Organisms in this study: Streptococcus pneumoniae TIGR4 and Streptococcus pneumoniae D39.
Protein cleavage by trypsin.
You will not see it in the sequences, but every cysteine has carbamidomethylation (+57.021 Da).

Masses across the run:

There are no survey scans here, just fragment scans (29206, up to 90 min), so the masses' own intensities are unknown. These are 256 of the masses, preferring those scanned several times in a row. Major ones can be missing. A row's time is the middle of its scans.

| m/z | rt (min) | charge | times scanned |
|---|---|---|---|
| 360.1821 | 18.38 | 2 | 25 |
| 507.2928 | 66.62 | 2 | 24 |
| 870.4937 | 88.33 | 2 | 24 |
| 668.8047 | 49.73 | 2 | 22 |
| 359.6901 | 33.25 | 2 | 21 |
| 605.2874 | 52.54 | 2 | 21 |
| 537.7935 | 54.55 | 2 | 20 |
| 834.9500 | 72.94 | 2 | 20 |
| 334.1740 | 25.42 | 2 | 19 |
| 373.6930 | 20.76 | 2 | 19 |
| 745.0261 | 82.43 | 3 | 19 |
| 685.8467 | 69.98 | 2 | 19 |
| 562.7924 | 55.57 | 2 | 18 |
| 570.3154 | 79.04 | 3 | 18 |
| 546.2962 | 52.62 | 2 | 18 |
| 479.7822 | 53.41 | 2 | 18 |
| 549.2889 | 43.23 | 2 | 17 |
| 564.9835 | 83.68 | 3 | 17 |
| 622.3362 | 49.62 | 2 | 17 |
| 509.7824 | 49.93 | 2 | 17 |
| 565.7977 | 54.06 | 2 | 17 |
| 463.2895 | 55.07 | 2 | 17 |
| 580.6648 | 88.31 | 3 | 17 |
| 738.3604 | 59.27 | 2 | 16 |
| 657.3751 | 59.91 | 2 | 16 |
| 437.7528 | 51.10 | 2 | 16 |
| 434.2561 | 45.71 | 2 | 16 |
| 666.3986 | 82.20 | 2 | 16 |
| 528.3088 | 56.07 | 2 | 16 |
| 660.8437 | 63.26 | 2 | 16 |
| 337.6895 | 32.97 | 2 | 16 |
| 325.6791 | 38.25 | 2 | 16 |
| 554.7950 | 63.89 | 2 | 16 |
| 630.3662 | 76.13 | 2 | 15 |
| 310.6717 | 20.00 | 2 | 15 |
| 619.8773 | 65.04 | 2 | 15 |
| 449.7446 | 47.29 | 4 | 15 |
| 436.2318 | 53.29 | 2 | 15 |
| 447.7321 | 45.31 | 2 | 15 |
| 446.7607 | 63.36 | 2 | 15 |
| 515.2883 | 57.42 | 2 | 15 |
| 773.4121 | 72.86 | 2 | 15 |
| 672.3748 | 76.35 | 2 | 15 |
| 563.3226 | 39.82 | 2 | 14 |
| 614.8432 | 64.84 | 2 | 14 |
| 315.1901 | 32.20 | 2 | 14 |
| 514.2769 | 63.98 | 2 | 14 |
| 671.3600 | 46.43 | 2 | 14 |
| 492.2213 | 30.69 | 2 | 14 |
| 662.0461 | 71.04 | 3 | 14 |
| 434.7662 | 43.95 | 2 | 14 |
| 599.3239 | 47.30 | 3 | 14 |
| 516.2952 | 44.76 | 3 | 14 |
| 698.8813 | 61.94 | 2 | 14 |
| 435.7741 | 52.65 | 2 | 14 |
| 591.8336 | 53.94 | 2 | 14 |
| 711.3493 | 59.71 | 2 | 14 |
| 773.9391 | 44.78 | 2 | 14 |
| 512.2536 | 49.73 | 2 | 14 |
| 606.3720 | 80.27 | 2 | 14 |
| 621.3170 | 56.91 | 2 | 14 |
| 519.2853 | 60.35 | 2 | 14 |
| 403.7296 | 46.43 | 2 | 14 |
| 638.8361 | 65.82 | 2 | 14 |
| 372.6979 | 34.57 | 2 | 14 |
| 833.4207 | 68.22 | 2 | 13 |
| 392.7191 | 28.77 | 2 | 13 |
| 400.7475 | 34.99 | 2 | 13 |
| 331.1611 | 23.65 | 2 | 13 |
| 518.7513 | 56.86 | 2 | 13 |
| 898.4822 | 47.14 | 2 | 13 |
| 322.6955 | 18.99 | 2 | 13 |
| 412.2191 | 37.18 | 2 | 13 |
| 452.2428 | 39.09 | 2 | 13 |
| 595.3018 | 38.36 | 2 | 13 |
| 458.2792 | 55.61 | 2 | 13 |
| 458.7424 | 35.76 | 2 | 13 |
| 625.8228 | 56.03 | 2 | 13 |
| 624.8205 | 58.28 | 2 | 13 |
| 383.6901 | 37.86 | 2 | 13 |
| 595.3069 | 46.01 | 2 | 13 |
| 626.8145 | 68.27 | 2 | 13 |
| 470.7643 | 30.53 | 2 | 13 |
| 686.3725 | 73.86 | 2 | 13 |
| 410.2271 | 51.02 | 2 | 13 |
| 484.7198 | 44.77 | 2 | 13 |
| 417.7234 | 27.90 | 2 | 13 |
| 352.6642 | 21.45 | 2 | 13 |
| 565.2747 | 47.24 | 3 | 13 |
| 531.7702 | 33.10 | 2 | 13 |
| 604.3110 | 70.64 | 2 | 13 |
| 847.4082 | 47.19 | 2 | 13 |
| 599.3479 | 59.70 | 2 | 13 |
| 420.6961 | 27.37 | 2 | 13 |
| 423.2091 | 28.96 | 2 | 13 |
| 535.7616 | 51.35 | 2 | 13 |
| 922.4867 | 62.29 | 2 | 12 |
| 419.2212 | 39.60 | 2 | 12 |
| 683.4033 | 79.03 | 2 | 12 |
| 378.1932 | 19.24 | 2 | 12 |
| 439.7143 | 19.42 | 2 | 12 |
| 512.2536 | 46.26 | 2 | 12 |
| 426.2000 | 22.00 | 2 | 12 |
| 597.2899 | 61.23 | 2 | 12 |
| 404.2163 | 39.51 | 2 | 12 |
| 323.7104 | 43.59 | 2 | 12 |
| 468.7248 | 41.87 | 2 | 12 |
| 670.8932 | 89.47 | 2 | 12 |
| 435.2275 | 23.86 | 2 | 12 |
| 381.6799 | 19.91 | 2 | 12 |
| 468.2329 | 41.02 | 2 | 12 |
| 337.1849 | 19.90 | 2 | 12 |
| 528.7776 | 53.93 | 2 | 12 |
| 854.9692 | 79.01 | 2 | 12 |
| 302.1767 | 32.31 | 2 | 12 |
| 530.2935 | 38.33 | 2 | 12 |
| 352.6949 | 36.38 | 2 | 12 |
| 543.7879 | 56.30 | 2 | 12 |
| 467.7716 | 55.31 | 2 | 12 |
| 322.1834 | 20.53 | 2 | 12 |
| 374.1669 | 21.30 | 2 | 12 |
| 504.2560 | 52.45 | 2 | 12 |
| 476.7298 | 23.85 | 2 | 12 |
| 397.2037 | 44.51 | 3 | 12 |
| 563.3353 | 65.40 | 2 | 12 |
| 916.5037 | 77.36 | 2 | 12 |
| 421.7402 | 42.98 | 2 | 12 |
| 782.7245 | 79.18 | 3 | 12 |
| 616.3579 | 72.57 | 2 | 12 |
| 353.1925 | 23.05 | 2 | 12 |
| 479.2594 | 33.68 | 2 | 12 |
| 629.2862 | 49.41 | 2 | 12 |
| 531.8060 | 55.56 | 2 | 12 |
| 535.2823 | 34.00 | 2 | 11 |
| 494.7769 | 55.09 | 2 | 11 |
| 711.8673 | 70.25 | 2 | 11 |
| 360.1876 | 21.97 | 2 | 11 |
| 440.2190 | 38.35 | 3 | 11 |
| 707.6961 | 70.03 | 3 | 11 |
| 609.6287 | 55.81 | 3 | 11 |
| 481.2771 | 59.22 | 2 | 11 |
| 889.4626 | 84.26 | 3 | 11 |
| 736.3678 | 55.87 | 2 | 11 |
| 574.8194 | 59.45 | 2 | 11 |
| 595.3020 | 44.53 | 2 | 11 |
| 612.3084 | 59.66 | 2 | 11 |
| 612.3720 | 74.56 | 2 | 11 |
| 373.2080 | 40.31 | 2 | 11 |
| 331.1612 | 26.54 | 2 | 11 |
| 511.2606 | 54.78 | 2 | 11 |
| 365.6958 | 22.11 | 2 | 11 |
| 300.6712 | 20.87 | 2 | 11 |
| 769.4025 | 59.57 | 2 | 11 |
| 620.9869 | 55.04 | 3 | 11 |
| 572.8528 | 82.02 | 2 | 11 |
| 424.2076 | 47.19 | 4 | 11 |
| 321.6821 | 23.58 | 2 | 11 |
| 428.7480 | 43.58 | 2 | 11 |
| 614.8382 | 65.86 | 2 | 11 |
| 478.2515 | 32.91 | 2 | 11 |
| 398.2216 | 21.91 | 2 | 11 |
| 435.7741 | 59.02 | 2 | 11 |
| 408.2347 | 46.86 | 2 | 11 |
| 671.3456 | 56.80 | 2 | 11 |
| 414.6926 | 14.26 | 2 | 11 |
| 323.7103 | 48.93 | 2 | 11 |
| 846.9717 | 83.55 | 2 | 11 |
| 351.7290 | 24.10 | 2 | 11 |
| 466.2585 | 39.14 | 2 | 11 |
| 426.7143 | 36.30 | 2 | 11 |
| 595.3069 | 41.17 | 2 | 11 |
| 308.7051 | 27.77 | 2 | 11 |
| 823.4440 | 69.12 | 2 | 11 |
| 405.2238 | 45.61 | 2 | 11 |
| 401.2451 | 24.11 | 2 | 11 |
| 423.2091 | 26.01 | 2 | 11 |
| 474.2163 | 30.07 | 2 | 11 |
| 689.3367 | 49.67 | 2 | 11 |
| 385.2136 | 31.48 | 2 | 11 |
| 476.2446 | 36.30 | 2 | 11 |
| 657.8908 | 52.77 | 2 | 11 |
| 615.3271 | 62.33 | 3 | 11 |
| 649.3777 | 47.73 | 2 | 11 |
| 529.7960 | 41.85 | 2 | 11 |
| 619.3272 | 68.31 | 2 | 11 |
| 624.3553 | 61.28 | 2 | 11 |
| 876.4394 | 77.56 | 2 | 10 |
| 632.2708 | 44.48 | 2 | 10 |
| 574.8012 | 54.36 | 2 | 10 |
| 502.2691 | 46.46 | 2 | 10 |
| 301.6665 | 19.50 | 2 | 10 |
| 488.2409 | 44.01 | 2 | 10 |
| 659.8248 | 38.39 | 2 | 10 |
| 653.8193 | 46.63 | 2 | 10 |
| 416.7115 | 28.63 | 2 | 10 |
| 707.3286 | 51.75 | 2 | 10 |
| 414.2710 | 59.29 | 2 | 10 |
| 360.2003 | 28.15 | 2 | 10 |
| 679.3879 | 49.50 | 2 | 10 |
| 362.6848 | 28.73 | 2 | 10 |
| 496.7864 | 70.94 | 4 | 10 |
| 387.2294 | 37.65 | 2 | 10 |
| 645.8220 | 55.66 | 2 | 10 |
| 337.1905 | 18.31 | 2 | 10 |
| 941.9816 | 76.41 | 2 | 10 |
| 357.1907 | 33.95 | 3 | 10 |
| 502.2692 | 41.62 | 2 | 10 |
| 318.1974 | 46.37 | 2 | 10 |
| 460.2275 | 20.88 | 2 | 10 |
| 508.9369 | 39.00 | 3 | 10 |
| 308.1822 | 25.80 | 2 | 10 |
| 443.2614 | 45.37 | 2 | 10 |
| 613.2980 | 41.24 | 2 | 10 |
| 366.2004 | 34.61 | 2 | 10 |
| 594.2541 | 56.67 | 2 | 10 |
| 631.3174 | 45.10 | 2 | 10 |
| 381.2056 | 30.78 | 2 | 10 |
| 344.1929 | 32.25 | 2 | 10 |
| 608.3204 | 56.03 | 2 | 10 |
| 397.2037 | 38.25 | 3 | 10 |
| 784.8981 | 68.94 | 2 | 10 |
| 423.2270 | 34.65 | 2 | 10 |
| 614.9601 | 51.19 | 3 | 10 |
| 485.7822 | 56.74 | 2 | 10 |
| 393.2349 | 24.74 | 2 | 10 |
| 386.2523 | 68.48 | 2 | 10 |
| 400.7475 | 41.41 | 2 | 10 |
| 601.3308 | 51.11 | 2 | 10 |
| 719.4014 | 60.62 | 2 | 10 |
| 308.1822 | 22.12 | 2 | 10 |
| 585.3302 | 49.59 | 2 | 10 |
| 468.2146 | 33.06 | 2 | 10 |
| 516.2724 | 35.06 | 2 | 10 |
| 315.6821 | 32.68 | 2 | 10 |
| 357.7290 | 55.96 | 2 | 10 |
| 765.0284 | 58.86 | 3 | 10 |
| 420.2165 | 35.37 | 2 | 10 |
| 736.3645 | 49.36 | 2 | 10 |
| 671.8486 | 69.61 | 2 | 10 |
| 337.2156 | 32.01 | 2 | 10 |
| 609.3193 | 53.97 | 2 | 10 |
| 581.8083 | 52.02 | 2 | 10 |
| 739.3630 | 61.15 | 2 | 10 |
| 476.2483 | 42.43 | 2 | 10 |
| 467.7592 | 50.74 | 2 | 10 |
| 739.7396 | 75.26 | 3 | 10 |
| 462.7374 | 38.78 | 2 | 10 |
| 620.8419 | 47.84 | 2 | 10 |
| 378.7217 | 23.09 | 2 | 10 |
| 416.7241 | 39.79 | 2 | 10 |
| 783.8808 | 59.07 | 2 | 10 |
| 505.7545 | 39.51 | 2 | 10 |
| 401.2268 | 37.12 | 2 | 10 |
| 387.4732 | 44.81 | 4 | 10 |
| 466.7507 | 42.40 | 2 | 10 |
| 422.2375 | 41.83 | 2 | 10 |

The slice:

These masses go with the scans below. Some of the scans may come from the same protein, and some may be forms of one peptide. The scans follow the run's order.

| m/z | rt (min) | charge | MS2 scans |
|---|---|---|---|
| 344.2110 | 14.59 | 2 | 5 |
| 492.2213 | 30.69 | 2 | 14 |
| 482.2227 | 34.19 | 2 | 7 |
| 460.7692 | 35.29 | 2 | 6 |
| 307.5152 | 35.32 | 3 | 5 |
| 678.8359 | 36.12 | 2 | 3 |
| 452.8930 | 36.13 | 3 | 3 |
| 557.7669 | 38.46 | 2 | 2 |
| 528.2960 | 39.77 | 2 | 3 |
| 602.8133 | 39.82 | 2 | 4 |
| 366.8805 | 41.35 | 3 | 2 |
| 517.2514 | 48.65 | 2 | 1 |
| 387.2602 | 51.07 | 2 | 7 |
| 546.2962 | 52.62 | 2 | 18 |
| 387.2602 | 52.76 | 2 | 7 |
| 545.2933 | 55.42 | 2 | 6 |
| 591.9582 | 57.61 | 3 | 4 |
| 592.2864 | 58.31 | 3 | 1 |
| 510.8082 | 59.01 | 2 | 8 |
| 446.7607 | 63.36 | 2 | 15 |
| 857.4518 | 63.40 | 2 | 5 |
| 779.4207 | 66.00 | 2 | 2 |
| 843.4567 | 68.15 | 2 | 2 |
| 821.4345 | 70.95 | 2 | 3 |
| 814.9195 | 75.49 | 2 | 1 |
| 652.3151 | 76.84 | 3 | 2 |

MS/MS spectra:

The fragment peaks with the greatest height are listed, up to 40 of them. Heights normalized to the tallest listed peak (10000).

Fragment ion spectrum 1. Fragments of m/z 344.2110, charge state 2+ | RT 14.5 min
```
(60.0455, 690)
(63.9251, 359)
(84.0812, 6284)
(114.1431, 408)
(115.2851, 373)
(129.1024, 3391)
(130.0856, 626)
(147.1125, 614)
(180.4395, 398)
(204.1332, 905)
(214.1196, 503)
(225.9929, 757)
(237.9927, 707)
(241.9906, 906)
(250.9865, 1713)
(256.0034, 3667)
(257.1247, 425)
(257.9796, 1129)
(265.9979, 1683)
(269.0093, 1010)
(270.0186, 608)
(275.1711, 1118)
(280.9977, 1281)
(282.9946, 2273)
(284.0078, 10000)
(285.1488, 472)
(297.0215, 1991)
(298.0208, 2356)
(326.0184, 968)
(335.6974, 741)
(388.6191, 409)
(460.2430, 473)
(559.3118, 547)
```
Putative IDs:
- KVNAAGK - 90%
Ion assignments: 84.0812 = imm. K-NH3, 129.1024 = y1-H2O, 275.1711 = y3, 204.1332 = y2, 335.6974 = precursor-NH3++, 130.0856 = y1-NH3, 147.1125 = y1, 559.3118 = y6, 460.2430 = y5

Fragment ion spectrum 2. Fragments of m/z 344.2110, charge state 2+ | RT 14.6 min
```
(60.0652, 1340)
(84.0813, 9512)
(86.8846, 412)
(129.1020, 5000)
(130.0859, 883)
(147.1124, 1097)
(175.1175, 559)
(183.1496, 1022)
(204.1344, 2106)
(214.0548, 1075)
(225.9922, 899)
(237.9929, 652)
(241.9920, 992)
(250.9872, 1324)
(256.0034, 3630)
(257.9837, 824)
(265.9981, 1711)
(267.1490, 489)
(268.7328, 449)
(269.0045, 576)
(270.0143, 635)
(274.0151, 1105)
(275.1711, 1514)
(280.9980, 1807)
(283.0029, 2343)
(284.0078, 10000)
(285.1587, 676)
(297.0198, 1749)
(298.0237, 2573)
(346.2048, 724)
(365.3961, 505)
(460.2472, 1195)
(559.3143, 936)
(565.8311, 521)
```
The same precursor as scan 1 and at about the same time. Shared peaks include that scan's y1, y2, y3, y5 and y6.
Putative IDs:
- KVNAAGK - 90%
Ion assignments: 84.0813 = imm. K-NH3, 129.1020 = y1-H2O, 204.1344 = y2, 275.1711 = y3, 460.2472 = y5, 147.1124 = y1, 559.3143 = y6, 130.0859 = y1-NH3, 346.2048 = y4

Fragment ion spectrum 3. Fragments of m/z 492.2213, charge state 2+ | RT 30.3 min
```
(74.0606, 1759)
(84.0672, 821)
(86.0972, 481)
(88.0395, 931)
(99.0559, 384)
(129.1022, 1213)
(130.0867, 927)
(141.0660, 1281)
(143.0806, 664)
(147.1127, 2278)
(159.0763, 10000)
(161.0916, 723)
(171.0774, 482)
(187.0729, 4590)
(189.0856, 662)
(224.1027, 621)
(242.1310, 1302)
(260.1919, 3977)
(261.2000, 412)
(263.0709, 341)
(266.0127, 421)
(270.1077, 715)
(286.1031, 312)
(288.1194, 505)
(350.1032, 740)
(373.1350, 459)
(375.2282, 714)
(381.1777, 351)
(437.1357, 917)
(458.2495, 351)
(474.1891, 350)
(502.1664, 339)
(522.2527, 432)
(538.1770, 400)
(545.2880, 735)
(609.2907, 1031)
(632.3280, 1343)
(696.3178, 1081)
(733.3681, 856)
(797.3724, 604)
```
Putative IDs:
- DATSSM(ox)DIK - 99%
Ion assignments: 159.0763 = a2, 187.0729 = b2, 260.1919 = y2, 147.1127 = y1, 74.0606 = imm. T, 632.3280 = y6-CH4SO, 129.1022 = y1-H2O, 696.3178 = y6, 609.2907 = y5, 88.0395 = a1, 130.0867 = y1-NH3, 437.1357 = internal SSM(ox)D, 733.3681 = y7-CH4SO, 350.1032 = internal SM(ox)D, 161.0916 = internal TS-CO, 270.1077 = b3-H2O, 375.2282 = y3, 189.0856 = internal TS, 797.3724 = y7, 288.1194 = b3, 171.0774 = internal TS-H2O, 86.0972 = imm. L/I, 522.2527 = y4, 263.0709 = internal M(ox)D

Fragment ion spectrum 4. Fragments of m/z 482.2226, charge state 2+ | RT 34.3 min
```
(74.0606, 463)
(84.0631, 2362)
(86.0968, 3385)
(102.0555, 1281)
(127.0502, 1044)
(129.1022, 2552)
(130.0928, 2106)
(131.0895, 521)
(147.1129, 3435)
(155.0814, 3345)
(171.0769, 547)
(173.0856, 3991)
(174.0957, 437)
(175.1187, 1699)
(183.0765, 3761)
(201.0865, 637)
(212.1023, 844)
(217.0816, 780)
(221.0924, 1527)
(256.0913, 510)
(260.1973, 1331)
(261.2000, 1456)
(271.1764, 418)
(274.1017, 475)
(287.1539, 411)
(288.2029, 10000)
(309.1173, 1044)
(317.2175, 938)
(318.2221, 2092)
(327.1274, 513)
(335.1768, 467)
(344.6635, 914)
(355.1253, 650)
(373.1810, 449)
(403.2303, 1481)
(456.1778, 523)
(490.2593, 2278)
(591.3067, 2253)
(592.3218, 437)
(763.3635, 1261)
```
Putative IDs:
- EAGDTSDLR - 99%
Ion assignments: 288.2029 = y2, 183.0765 = b2-H2O, 86.0968 = imm. L/I, 490.2593 = y4, 591.3067 = y5, 175.1187 = y1, 403.2303 = y3, 102.0555 = a1, 763.3635 = y7, 344.6635 = y6-H2O++, 217.0816 = internal DT, 355.1253 = b4-H2O, 201.0865 = b2, 456.1778 = b5-H2O, 256.0913 = internal GDT-H2O, 274.1017 = internal GDT, 74.0606 = imm. T, 373.1810 = y7-H2O++, 271.1764 = y2-NH3, 287.1539 = y5-H2O++

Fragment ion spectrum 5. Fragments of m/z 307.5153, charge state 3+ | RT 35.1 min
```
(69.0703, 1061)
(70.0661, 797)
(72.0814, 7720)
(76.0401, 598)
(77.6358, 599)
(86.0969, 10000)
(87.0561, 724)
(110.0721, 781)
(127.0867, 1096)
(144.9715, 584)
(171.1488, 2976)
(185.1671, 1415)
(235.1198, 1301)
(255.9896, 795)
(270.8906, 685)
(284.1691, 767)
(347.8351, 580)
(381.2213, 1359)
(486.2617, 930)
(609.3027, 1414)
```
Putative IDs:
- IVVNNPHK - 90%
Ion assignments: 86.0969 = imm. L/I, 72.0814 = imm. V, 185.1671 = a2, 609.3027 = y5, 381.2213 = y3, 235.1198 = internal PH, 70.0661 = imm. P, 110.0721 = imm. H, 284.1691 = y2, 87.0561 = imm. N

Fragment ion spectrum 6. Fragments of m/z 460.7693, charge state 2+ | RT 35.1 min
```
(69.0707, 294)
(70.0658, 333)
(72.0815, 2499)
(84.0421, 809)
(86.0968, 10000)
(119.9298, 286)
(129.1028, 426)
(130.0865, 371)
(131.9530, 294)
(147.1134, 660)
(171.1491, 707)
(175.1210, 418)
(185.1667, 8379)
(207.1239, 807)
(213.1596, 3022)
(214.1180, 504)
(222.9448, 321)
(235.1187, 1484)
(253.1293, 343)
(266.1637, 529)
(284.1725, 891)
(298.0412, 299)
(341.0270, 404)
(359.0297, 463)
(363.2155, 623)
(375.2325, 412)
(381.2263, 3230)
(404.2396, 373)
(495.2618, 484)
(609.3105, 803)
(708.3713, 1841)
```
The same neutral mass as scan 5, in a different charge state and at about the same time. Shared peaks include scan 5's y2, y3 and y5.
Putative IDs:
- IVVNNPHK - 99%
Ion assignments: 86.0968 = imm. L/I, 185.1667 = a2, 381.2263 = y3, 213.1596 = b2, 72.0815 = imm. V, 708.3713 = y6, 235.1187 = internal PH, 284.1725 = y2, 207.1239 = internal PH-CO, 609.3105 = y5, 147.1134 = y1, 363.2155 = y3-H2O, 266.1637 = y2-H2O, 214.1180 = internal VN, 495.2618 = y4, 129.1028 = y1-H2O, 130.0865 = y1-NH3, 70.0658 = imm. P

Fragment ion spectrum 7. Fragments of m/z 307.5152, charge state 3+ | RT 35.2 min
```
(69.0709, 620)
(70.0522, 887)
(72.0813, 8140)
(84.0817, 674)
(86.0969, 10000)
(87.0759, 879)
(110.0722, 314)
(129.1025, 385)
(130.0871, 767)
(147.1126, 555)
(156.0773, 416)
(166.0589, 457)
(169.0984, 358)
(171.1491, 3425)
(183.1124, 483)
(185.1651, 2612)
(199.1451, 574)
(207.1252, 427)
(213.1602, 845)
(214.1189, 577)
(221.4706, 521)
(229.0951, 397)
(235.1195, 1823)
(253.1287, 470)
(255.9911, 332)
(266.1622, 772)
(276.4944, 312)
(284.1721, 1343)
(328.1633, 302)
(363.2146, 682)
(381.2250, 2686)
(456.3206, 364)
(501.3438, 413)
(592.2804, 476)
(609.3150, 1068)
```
Same neutral mass as scan 6, in a different charge state and at about the same time. The peaks in common include scan 6's b2, y1, y2, y3 and y5.
Putative IDs:
- IVVNNPHK - 99%
Ion assignments: 86.0969 = imm. L/I, 72.0813 = imm. V, 171.1491 = internal VV-CO, 381.2250 = y3, 185.1651 = a2, 235.1195 = internal PH, 284.1721 = y2, 609.3150 = y5, 213.1602 = b2, 266.1622 = y2-H2O, 130.0871 = y1-NH3, 363.2146 = y3-H2O, 84.0817 = imm. K-NH3, 214.1189 = internal VN, 199.1451 = internal VV, 147.1126 = y1, 592.2804 = y5-NH3, 207.1252 = internal PH-CO, 229.0951 = internal NN, 129.1025 = y1-H2O, 110.0722 = imm. H, 328.1633 = internal VNN

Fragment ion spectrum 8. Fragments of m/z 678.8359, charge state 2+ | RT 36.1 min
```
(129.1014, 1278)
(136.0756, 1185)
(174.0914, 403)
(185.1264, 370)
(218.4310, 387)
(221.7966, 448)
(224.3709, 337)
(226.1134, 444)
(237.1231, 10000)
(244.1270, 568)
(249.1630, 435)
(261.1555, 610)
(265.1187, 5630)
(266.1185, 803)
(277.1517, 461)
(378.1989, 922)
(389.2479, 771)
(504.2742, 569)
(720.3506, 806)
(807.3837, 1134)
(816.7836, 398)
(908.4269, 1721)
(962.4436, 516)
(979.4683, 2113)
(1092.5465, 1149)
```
Putative IDs:
- TYIATSSEDKNK - 99%
Ion assignments: 237.1231 = a2, 265.1187 = b2, 979.4683 = y9, 908.4269 = y8, 129.1014 = y1-H2O, 136.0756 = imm. Y, 1092.5465 = y10, 807.3837 = y7, 378.1989 = b3, 720.3506 = y6, 389.2479 = y3, 261.1555 = y2, 504.2742 = y4, 244.1270 = y2-NH3, 962.4436 = y9-NH3, 277.1517 = internal YI, 185.1264 = internal IA

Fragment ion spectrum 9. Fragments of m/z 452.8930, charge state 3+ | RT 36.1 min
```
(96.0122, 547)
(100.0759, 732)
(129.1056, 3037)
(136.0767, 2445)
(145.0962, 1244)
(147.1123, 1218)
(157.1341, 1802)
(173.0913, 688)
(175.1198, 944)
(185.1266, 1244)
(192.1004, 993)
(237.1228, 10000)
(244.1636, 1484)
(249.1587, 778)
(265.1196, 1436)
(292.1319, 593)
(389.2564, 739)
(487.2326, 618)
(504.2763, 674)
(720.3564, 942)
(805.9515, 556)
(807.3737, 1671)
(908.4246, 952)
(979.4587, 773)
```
Same neutral mass as scan 8, at another charge and at about the same time. Recurring here: scan 8's b2, y3, y4, y6, y7, y8 and y9.
Putative IDs:
- TYIATSSEDKNK - 99%
Ion assignments: 237.1228 = a2, 136.0767 = imm. Y, 157.1341 = internal IA-CO, 807.3737 = y7, 265.1196 = b2, 145.0962 = internal AT-CO, 185.1266 = internal IA, 147.1123 = y1, 908.4246 = y8, 720.3564 = y6, 979.4587 = y9, 389.2564 = y3, 173.0913 = internal AT, 504.2763 = y4

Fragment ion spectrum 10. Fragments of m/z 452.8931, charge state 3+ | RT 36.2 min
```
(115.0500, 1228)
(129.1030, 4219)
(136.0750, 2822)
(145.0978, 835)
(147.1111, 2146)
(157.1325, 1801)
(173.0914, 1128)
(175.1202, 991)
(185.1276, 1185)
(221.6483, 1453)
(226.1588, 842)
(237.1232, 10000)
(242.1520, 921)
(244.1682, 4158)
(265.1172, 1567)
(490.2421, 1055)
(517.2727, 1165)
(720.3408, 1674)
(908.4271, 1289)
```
The same neutral mass as scan 8, at another charge and at about the same time. Recurring here: scan 8's b2, y6 and y8.
Putative IDs:
- TYIATSSEDKNK - 90%
Ion assignments: 237.1232 = a2, 129.1030 = y1-H2O, 136.0750 = imm. Y, 147.1111 = y1, 157.1325 = internal IA-CO, 720.3408 = y6, 265.1172 = b2, 908.4271 = y8, 185.1276 = internal IA, 173.0914 = internal AT, 490.2421 = y9++, 145.0978 = internal AT-CO

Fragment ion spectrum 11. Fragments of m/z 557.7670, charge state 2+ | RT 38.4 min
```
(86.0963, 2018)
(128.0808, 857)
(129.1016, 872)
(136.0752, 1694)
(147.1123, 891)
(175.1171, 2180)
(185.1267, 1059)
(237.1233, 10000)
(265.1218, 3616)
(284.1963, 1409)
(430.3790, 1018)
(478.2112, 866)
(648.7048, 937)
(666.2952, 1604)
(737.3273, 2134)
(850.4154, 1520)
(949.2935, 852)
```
Relative to scan 9, this peptide measures about 242.14 Da lighter. Shared peaks include scan 9's b2 and y1. Shifted by that mass: that scan's y6 to 478.2112 (y4 here), y8 to 666.2952 (y6 here), y9 to 737.3273 (y7 here).
Putative IDs:
- TYIATSSEDK - 99%
Ion assignments: 237.1233 = a2, 265.1218 = b2, 737.3273 = y7, 86.0963 = imm. L/I, 136.0752 = imm. Y, 666.2952 = y6, 850.4154 = y8, 185.1267 = internal IA, 147.1123 = y1, 129.1016 = y1-H2O, 478.2112 = y4

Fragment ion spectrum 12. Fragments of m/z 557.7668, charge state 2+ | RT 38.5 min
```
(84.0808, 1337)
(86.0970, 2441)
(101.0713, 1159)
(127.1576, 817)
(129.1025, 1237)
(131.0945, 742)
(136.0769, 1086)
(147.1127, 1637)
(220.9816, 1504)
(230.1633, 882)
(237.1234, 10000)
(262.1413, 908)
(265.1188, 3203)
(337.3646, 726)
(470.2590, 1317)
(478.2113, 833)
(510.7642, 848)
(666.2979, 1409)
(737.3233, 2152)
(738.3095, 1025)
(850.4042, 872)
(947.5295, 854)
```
The same precursor as scan 11 and at about the same time. Shared peaks include scan 11's b2, y1, y4, y6, y7 and y8.
Putative IDs:
- TYIATSSEDK - 99%
Ion assignments: 237.1234 = a2, 265.1188 = b2, 86.0970 = imm. L/I, 737.3233 = y7, 147.1127 = y1, 666.2979 = y6, 84.0808 = imm. K-NH3, 129.1025 = y1-H2O, 136.0769 = imm. Y, 262.1413 = y2, 850.4042 = y8, 478.2113 = y4

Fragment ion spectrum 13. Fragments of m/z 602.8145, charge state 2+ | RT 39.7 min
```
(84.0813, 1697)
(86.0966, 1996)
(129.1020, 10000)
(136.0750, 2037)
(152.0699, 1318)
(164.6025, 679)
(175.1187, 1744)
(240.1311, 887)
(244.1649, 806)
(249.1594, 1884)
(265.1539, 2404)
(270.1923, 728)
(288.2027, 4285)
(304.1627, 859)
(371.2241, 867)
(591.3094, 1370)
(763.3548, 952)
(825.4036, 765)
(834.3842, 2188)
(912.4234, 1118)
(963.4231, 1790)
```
Compared with scan 4, this peptide measures about 241.18 Da heavier. Recurring here: scan 4's y1, y2, y5 and y7.
Putative IDs:
- LKEAGDTSDLR - 98%
Ion assignments: 288.2027 = y2, 834.3842 = y8, 86.0966 = imm. L/I, 963.4231 = y9, 175.1187 = y1, 84.0813 = imm. K-NH3, 591.3094 = y5, 763.3548 = y7, 371.2241 = b3, 270.1923 = y2-H2O

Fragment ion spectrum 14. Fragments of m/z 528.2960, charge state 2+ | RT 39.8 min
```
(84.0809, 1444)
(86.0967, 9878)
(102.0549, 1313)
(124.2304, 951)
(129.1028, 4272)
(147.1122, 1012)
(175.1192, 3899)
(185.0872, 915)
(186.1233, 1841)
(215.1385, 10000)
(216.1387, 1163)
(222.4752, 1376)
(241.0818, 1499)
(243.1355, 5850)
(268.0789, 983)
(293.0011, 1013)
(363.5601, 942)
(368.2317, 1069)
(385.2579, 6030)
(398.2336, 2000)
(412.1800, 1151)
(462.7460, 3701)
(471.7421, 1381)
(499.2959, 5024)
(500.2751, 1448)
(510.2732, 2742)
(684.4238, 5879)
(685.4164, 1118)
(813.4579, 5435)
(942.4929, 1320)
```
Putative IDs:
- LEEGKNPIR - 99%
Ion assignments: 215.1385 = a2, 86.0967 = imm. L/I, 385.2579 = y3, 684.4238 = y6, 243.1355 = b2, 813.4579 = y7, 499.2959 = y4, 175.1192 = y1, 462.7460 = y8-H2O++, 398.2336 = y7-H2O++, 186.1233 = internal GK, 84.0809 = imm. K-NH3, 942.4929 = y8, 102.0549 = imm. E, 368.2317 = y3-NH3

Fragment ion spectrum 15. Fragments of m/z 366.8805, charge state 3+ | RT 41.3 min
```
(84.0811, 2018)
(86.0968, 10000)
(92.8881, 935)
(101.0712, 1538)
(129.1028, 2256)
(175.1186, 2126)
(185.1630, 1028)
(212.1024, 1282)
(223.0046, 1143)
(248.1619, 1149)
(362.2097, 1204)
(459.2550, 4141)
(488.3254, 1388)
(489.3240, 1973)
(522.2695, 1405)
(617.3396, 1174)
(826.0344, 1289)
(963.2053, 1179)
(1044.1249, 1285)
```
Putative IDs:
- QKGVNIPNTK - 90%
Ion assignments: 86.0968 = imm. L/I, 459.2550 = y4, 129.1028 = y1-H2O, 84.0811 = imm. K-NH3, 101.0712 = a1, 212.1024 = internal PN, 362.2097 = y3, 248.1619 = y2

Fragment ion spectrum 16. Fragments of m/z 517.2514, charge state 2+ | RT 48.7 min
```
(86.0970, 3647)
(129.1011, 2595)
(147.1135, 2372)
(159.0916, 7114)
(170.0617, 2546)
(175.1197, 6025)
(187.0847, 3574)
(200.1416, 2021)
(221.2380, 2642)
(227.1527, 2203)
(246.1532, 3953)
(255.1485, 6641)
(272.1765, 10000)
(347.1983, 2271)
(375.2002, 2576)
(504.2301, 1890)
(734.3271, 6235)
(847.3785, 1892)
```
Putative IDs:
- WITEEEAR - 99%
Ion assignments: 272.1765 = a2, 159.0916 = imm. W, 734.3271 = y6, 175.1197 = y1, 246.1532 = y2, 86.0970 = imm. L/I, 375.2002 = y3

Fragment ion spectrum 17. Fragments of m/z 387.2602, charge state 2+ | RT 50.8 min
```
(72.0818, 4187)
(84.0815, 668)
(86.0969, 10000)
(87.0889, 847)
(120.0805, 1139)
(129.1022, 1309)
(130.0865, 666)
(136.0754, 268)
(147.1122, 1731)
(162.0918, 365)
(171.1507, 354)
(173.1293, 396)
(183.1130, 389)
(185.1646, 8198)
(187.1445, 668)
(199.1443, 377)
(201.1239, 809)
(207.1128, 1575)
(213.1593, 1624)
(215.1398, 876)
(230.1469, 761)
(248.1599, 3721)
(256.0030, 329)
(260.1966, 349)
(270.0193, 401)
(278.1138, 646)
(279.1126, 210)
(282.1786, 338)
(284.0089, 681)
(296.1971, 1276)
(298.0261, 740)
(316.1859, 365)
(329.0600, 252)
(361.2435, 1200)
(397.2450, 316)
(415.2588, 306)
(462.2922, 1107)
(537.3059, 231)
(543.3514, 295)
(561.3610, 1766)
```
Putative IDs:
- LVVTLTK - 85%
- other - 15%
Ion assignments: 86.0969 = imm. L/I, 185.1646 = a2, 72.0818 = imm. V, 248.1599 = y2, 561.3610 = y5, 147.1122 = y1, 213.1593 = b2, 129.1022 = y1-H2O, 361.2435 = y3, 462.2922 = y4, 215.1398 = internal TL, 201.1239 = internal VT, 230.1469 = y2-H2O, 187.1445 = internal TL-CO, 84.0815 = imm. K-NH3, 130.0865 = y1-NH3, 173.1293 = internal VT-CO, 183.1130 = internal VT-H2O, 199.1443 = internal VV, 316.1859 = internal TLT, 171.1507 = internal VV-CO, 543.3514 = y5-H2O

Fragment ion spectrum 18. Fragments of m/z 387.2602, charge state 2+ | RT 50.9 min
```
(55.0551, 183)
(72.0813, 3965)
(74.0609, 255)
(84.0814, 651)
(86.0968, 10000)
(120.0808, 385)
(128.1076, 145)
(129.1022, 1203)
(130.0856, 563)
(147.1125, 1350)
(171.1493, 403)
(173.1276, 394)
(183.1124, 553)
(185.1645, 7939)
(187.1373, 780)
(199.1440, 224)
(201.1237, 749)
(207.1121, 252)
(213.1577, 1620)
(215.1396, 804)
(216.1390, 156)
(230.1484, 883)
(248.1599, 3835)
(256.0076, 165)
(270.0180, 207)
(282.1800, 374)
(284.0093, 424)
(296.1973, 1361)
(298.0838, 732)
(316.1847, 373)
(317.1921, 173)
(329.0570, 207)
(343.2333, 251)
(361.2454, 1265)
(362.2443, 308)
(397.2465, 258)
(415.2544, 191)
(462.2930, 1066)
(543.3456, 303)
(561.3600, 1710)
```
Same precursor as scan 17 and at about the same time. Shared peaks include scan 17's b2, y1, y2, y3, y4 and y5.
Putative IDs:
- LVVTLTK - 90%
Ion assignments: 86.0968 = imm. L/I, 185.1645 = a2, 72.0813 = imm. V, 248.1599 = y2, 561.3600 = y5, 213.1577 = b2, 147.1125 = y1, 361.2454 = y3, 129.1022 = y1-H2O, 462.2930 = y4, 230.1484 = y2-H2O, 215.1396 = internal TL, 201.1237 = internal VT, 84.0814 = imm. K-NH3, 130.0856 = y1-NH3, 183.1124 = internal VT-H2O, 171.1493 = internal VV-CO, 173.1276 = internal VT-CO, 316.1847 = internal TLT, 543.3456 = y5-H2O, 74.0609 = imm. T, 343.2333 = y3-H2O, 199.1440 = internal VV, 415.2544 = internal VTLT

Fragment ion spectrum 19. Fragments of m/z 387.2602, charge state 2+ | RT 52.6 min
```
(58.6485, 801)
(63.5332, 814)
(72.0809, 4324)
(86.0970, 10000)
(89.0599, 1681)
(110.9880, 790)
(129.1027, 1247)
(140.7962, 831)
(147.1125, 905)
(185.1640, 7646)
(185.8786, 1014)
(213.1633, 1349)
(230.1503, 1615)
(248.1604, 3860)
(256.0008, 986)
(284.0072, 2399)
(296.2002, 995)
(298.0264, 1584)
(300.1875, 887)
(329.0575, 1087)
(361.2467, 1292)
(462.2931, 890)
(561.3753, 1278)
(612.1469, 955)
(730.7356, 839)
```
The same precursor as scan 17, but 2 min later. Shared peaks include that scan's b2, y1, y2, y3 and y4.
Putative IDs:
- LVVTLTK - 85%
- other - 15%
Ion assignments: 86.0970 = imm. L/I, 185.1640 = a2, 72.0809 = imm. V, 248.1604 = y2, 230.1503 = y2-H2O, 213.1633 = b2, 361.2467 = y3, 129.1027 = y1-H2O, 147.1125 = y1, 462.2931 = y4

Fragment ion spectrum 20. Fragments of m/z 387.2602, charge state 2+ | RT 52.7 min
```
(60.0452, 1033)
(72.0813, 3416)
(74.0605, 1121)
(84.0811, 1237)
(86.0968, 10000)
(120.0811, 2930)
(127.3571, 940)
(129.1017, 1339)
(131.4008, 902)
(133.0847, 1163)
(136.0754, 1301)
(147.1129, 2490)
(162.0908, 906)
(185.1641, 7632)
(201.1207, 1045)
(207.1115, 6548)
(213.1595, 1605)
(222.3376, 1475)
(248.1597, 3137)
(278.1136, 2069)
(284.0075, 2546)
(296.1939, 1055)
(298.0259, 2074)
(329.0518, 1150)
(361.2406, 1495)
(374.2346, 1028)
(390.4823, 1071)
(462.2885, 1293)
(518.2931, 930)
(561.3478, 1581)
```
Same precursor as scan 17, but 2 min later. Shared peaks include scan 17's b2, y1, y2, y3 and y4.
Putative IDs:
- LVVTLTK - 85%
- other - 15%
Ion assignments: 86.0968 = imm. L/I, 185.1641 = a2, 72.0813 = imm. V, 248.1597 = y2, 147.1129 = y1, 213.1595 = b2, 361.2406 = y3, 129.1017 = y1-H2O, 462.2885 = y4, 84.0811 = imm. K-NH3, 74.0605 = imm. T, 201.1207 = internal VT

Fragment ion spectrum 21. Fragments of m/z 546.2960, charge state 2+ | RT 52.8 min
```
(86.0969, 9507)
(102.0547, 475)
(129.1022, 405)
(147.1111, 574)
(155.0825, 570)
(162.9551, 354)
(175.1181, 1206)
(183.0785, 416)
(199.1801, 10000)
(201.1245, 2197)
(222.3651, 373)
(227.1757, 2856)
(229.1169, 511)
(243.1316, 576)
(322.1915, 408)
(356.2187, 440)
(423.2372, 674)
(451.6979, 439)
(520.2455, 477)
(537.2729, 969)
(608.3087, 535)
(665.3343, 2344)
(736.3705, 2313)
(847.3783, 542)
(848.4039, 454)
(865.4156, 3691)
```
Putative IDs:
- LIEAGANTFR - 99%
Ion assignments: 199.1801 = a2, 86.0969 = imm. L/I, 865.4156 = y8, 227.1757 = b2, 665.3343 = y6, 736.3705 = y7, 175.1181 = y1, 537.2729 = y4, 423.2372 = y3, 243.1316 = internal IE, 608.3087 = y5, 520.2455 = y4-NH3, 102.0547 = imm. E, 848.4039 = y8-NH3, 356.2187 = b3, 322.1915 = y2

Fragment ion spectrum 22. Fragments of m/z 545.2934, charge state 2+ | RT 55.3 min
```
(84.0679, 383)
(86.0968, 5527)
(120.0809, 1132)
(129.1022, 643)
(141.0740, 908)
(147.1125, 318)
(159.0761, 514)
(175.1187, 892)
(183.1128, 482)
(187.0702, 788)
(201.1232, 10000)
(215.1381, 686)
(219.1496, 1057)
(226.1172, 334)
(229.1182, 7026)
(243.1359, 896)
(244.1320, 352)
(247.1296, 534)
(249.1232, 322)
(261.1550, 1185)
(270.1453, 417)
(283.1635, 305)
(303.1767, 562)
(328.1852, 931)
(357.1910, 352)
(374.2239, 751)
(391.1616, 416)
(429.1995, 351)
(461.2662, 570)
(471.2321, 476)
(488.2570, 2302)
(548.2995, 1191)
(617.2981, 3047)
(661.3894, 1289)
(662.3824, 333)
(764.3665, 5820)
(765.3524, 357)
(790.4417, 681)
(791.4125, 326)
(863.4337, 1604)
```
Putative IDs:
- ADIELSSLNK - 99%
Ion assignments: 86.0968 = imm. L/I, 661.3894 = y6, 548.2995 = y5, 261.1550 = y2, 187.0702 = b2, 790.4417 = y7, 129.1022 = y1-H2O, 461.2662 = y4, 159.0761 = a2, 244.1320 = y2-NH3, 429.1995 = b4, 147.1125 = y1
Looks chimeric with: DLVFENAGAR/2 at m/z 546.28, with 175.1187 = y1, 229.1182 = b2, 303.1767 = y3, 328.1852 = b3, 488.2570 = y5, 617.2981 = y6, 764.3665 = y7, 863.4337 = y8

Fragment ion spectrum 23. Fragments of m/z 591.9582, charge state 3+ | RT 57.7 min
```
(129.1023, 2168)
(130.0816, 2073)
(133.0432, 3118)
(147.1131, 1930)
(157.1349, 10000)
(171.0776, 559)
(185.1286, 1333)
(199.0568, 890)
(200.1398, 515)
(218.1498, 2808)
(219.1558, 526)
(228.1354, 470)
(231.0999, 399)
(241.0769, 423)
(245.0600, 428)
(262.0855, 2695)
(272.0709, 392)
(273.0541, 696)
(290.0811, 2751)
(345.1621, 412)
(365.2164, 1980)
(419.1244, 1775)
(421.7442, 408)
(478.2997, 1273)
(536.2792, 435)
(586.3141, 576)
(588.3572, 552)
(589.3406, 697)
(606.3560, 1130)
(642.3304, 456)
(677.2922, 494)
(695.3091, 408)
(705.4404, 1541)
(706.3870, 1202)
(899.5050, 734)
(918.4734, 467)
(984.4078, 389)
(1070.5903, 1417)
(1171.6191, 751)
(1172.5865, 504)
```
Putative IDs:
- AICEETGNGHVQLFAK - 99%
Ion assignments: 157.1349 = a2, 133.0432 = imm. C(cam), 218.1498 = y2, 290.0811 = internal CE, 262.0855 = internal CE-CO, 129.1023 = y1-H2O, 365.2164 = y3, 147.1131 = y1, 419.1244 = internal CEE, 705.4404 = y6, 1070.5903 = y10, 185.1286 = b2, 478.2997 = y4, 606.3560 = y5, 1171.6191 = y11, 899.5050 = y8, 589.3406 = y5-NH3, 586.3141 = y11++, 219.1558 = y2 isotope, 200.1398 = y2-H2O, 228.1354 = internal VQ, 642.3304 = y12-NH3++, 345.1621 = b3, 421.7442 = y7++, 272.0709 = internal CE-H2O

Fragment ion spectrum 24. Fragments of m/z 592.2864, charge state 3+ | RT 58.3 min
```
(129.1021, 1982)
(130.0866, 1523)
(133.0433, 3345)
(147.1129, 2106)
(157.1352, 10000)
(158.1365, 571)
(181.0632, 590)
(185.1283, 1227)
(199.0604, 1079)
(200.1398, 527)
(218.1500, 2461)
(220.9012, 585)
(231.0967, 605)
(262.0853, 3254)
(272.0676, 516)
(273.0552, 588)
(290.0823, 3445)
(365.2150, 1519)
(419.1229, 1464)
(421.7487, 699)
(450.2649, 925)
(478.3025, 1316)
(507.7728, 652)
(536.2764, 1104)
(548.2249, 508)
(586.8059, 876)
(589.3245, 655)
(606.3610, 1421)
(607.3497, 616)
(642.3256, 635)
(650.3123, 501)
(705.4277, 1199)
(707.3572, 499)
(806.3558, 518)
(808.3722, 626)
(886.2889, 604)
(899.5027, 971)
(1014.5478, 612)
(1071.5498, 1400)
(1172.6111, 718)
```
Against scan 23, this peptide measures about 0.98 Da heavier. Shared peaks include scan 23's y1, y2, y3, y4, y5, y6, y7++ and y8. Shifted by that mass, divided by the ion's charge: that scan's y11 to 1172.6111, y11++ to 586.8059.
Putative IDs:
- AICEETGN(deam)GHVQLFAK - 99%
Ion assignments: 157.1352 = a2, 290.0823 = internal CE, 133.0433 = imm. C(cam), 262.0853 = internal CE-CO, 218.1500 = y2, 147.1129 = y1, 129.1021 = y1-H2O, 130.0866 = y1-NH3, 365.2150 = y3, 419.1229 = internal CEE, 606.3610 = y5, 1071.5498 = y10, 478.3025 = y4, 185.1283 = b2, 705.4277 = y6, 536.2764 = y10++, 899.5027 = y8, 450.2649 = y8++, 586.8059 = y11++, 1172.6111 = y11, 421.7487 = y7++, 507.7728 = y9++, 642.3256 = y12-H2O++, 1014.5478 = y9, 231.0967 = internal ET, 158.1365 = a2 isotope, 200.1398 = y2-H2O, 806.3558 = b15-NH3++, 272.0676 = internal CE-H2O

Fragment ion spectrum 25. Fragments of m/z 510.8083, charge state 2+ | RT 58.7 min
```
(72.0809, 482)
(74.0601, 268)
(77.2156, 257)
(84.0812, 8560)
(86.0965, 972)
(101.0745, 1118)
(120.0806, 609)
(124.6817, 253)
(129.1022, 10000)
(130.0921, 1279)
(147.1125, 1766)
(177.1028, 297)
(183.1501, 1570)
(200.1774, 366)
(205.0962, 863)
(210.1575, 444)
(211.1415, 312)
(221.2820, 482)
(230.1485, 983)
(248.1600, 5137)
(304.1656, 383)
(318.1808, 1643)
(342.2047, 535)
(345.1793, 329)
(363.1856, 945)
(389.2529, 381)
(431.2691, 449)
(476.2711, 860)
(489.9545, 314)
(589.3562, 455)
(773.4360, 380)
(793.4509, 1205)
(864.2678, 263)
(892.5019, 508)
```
Putative IDs:
- KVGFLLDTK - 99%
Ion assignments: 129.1022 = y1-H2O, 84.0812 = imm. K-NH3, 248.1600 = y2, 147.1125 = y1, 318.1808 = internal GFL, 793.4509 = y7, 230.1485 = y2-H2O, 86.0965 = imm. L/I, 363.1856 = y3, 476.2711 = y4, 120.0806 = imm. F, 342.2047 = internal LLD, 892.5019 = y8, 72.0809 = imm. V, 589.3562 = y5, 210.1575 = b2-H2O, 304.1656 = internal VGF, 200.1774 = a2, 345.1793 = y3-H2O, 211.1415 = b2-NH3, 74.0601 = imm. T

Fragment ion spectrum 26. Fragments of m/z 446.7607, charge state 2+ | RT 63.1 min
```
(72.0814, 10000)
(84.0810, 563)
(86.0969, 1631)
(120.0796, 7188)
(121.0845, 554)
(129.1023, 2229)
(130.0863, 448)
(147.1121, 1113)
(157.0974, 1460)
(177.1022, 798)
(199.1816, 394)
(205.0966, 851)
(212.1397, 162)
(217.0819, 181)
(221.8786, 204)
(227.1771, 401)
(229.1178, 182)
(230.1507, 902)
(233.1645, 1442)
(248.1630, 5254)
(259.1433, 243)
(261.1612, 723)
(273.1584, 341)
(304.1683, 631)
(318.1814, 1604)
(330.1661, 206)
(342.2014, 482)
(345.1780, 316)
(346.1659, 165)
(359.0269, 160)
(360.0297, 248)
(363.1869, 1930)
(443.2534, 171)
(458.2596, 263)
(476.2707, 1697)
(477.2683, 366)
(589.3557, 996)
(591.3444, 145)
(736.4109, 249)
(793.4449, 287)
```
Relative to scan 25, this peptide measures about 128.10 Da lighter. The peaks in common include scan 25's y1, y2, y3, y4, y5 and y7.
Putative IDs:
- VGFLLDTK - 99%
Ion assignments: 72.0814 = imm. V, 120.0796 = imm. F, 248.1630 = y2, 129.1023 = a2, 363.1869 = y3, 476.2707 = y4, 86.0969 = imm. L/I, 318.1814 = internal GFL, 157.0974 = b2, 233.1645 = internal FL-CO, 147.1121 = y1, 589.3557 = y5, 230.1507 = y2-H2O, 205.0966 = internal GF, 177.1022 = internal GF-CO, 261.1612 = internal FL, 304.1683 = b3, 84.0810 = imm. K-NH3, 121.0845 = imm. F isotope, 342.2014 = internal LLD, 130.0863 = y1-NH3, 227.1771 = internal LL, 199.1816 = internal LL-CO, 345.1780 = y3-H2O, 793.4449 = y7, 458.2596 = y4-H2O, 330.1661 = internal LDT, 229.1178 = internal LD, 217.0819 = internal DT, 346.1659 = y3-NH3

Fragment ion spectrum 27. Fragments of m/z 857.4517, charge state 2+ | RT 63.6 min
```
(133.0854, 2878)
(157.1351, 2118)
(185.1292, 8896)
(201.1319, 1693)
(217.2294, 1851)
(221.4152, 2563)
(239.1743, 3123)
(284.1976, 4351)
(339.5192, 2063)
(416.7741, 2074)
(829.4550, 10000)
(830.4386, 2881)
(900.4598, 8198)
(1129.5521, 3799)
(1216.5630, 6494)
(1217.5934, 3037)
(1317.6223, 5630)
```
Putative IDs:
- IAVLTSGGDAPGMNAAIR - 90%
Ion assignments: 185.1292 = b2, 900.4598 = y9, 1216.5630 = y13, 1317.6223 = y14, 284.1976 = b3, 1129.5521 = y12, 157.1351 = a2

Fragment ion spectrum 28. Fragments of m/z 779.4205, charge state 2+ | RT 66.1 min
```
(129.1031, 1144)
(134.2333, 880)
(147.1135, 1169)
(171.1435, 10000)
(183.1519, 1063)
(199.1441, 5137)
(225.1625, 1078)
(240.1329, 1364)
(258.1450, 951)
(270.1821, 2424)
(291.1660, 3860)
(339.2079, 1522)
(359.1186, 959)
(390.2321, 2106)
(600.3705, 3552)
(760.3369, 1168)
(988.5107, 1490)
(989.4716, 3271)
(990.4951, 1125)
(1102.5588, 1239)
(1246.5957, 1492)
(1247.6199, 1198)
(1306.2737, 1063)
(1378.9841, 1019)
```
Putative IDs:
- VVIGSLDCNPIVSGK - 99%
Ion assignments: 199.1441 = b2, 291.1660 = y3, 600.3705 = y6, 989.4716 = y9, 270.1821 = internal VIG, 390.2321 = y4, 1246.5957 = y12, 240.1329 = internal IGS-H2O, 1102.5588 = y10, 147.1135 = y1, 129.1031 = y1-H2O, 258.1450 = internal IGS

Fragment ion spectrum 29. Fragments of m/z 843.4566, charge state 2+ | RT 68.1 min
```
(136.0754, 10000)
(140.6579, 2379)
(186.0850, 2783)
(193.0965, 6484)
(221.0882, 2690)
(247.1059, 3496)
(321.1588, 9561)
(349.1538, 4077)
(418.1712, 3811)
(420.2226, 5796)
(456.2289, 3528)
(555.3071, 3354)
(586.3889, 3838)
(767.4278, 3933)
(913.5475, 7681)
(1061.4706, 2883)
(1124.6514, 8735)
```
Putative IDs:
- GAGYVNPNPMVGAVIVK - 90%
Ion assignments: 136.0754 = imm. Y, 1124.6514 = y11, 913.5475 = y9, 349.1538 = b4, 586.3889 = y6, 186.0850 = b3

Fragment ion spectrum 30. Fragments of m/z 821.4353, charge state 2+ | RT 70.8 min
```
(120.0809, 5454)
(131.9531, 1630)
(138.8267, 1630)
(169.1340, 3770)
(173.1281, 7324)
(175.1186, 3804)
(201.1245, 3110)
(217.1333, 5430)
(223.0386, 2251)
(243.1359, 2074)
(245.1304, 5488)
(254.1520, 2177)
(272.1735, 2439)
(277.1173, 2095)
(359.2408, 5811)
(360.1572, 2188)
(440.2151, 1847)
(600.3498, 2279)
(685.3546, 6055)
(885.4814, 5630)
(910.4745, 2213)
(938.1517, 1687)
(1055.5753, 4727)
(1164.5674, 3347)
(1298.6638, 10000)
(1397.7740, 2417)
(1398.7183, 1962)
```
Putative IDs:
- FPVGGEGISLPNDAIR - 90%
Ion assignments: 1298.6638 = y13, 173.1281 = internal IS-CO, 685.3546 = y6, 359.2408 = y3, 885.4814 = y8, 245.1304 = b2, 120.0809 = imm. F, 217.1333 = a2, 1055.5753 = y10, 175.1186 = y1, 201.1245 = internal IS, 440.2151 = internal LPND

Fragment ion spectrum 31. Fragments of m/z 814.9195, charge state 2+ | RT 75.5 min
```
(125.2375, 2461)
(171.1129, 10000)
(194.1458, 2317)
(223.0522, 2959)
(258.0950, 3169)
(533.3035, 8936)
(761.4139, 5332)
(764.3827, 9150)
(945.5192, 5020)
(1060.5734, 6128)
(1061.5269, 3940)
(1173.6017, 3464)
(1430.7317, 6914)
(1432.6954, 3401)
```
Putative IDs:
- TPPCIDAIIDSGITR - 90%
Ion assignments: 171.1129 = a2, 764.3827 = y14++, 533.3035 = y5, 1430.7317 = y13, 1060.5734 = y10, 761.4139 = y7, 945.5192 = y9

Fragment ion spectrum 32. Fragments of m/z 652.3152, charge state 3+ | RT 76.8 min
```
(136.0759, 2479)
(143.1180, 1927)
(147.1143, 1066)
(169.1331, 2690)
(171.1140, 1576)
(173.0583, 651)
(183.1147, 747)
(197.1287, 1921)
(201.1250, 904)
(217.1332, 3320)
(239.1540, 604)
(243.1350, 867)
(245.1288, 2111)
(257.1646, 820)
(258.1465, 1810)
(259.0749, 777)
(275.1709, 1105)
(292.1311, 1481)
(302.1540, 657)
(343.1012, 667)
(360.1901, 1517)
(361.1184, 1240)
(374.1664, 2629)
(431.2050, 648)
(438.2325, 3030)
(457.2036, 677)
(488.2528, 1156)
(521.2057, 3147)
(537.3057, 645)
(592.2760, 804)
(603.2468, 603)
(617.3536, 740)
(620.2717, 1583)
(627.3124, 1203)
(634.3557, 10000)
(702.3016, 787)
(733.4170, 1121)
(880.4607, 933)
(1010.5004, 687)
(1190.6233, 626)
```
Putative IDs:
- GDMGIEVPFEM(ox)VPVYQK - 99%
Ion assignments: 634.3557 = y5, 217.1332 = internal PF-CO, 521.2057 = internal PFEM(ox), 438.2325 = y3, 169.1331 = internal VP-CO, 136.0759 = imm. Y, 245.1288 = internal PF, 143.1180 = internal GI-CO, 197.1287 = internal VP, 258.1465 = y2-NH3, 620.2717 = internal PFEM(ox)V, 171.1140 = internal GI, 360.1901 = internal PVY, 292.1311 = internal YQ, 361.1184 = b4, 627.3124 = y10++, 488.2528 = internal PVYQ, 733.4170 = y6, 275.1709 = y2, 147.1143 = y1, 880.4607 = y7, 243.1350 = internal IE, 702.3016 = b7, 343.1012 = b4-H2O, 302.1540 = internal MGI, 173.0583 = b2, 537.3057 = y4, 603.2468 = b6

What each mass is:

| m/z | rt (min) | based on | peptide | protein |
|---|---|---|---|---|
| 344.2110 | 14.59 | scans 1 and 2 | KVNAAGK | pyk |
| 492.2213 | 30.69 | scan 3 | DATSSM(ox)DIK | pyk |
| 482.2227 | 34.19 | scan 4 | EAGDTSDLR | a variant or close relative of pfkA |
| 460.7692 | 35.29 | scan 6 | IVVNNPHK | a variant or close relative of pfkA |
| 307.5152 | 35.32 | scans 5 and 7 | IVVNNPHK | a variant or close relative of pfkA |
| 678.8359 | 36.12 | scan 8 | TYIATSSEDKNK | ribD |
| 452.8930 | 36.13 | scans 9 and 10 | TYIATSSEDKNK | ribD |
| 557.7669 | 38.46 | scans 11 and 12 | TYIATSSEDK | ribD |
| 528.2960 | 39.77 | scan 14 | LEEGKNPIR | ribD |
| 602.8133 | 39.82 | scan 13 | LKEAGDTSDLR | a variant or close relative of pfkA |
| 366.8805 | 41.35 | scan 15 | QKGVNIPNTK | pyk |
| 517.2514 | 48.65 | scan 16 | WITEEEAR | ribD |
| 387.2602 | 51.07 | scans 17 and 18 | LVVTLTK | pyk |
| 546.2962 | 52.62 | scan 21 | LIEAGANTFR | pyk |
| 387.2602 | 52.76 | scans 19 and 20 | LVVTLTK | pyk |
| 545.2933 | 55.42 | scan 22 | ADIELSSLNK | pfkA |
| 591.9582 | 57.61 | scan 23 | AICEETGNGHVQLFAK | pyk |
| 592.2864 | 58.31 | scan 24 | AICEETGN(deam)GHVQLFAK | pyk |
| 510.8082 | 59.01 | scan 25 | KVGFLLDTK | pyk |
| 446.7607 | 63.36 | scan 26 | VGFLLDTK | pyk |
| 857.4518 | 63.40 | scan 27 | IAVLTSGGDAPGMNAAIR | pfkA |
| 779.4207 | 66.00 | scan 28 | VVIGSLDCNPIVSGK | ribD |
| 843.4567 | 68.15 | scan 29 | GAGYVNPNPMVGAVIVK | ribD |
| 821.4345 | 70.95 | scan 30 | FPVGGEGISLPNDAIR | ribD |
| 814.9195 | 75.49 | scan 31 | TPPCIDAIIDSGITR | ribD |
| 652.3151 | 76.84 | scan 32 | GDMGIEVPFEM(ox)VPVYQK | pyk |

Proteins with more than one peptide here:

- Scans 1, 2, 3, 15, 17, 18, 19, 20, 21, 23, 24, 25, 26 and 32: 9 peptides of Pyruvate kinase (pyk, A0A0H2ZQE0). These scans cover residues 45-54, 82-90, 183-192, 233-248, 273-289, 294-300 and 393-408 of its 501 residues.
- Scans 4, 5, 6, 7, 13, 22 and 27: 5 peptides of ATP-dependent 6-phosphofructokinase (pfkA, Q04L24) or of its close relatives.
- Scans 8, 9, 10, 11, 12, 14, 16, 28, 29, 30 and 31: 8 peptides of Riboflavin biosynthesis protein RibD (ribD, A0A0H2UN84). These scans cover residues 17-33, 81-110, 170-177, 208-216, 240-251 and 325-340 of its 366 residues.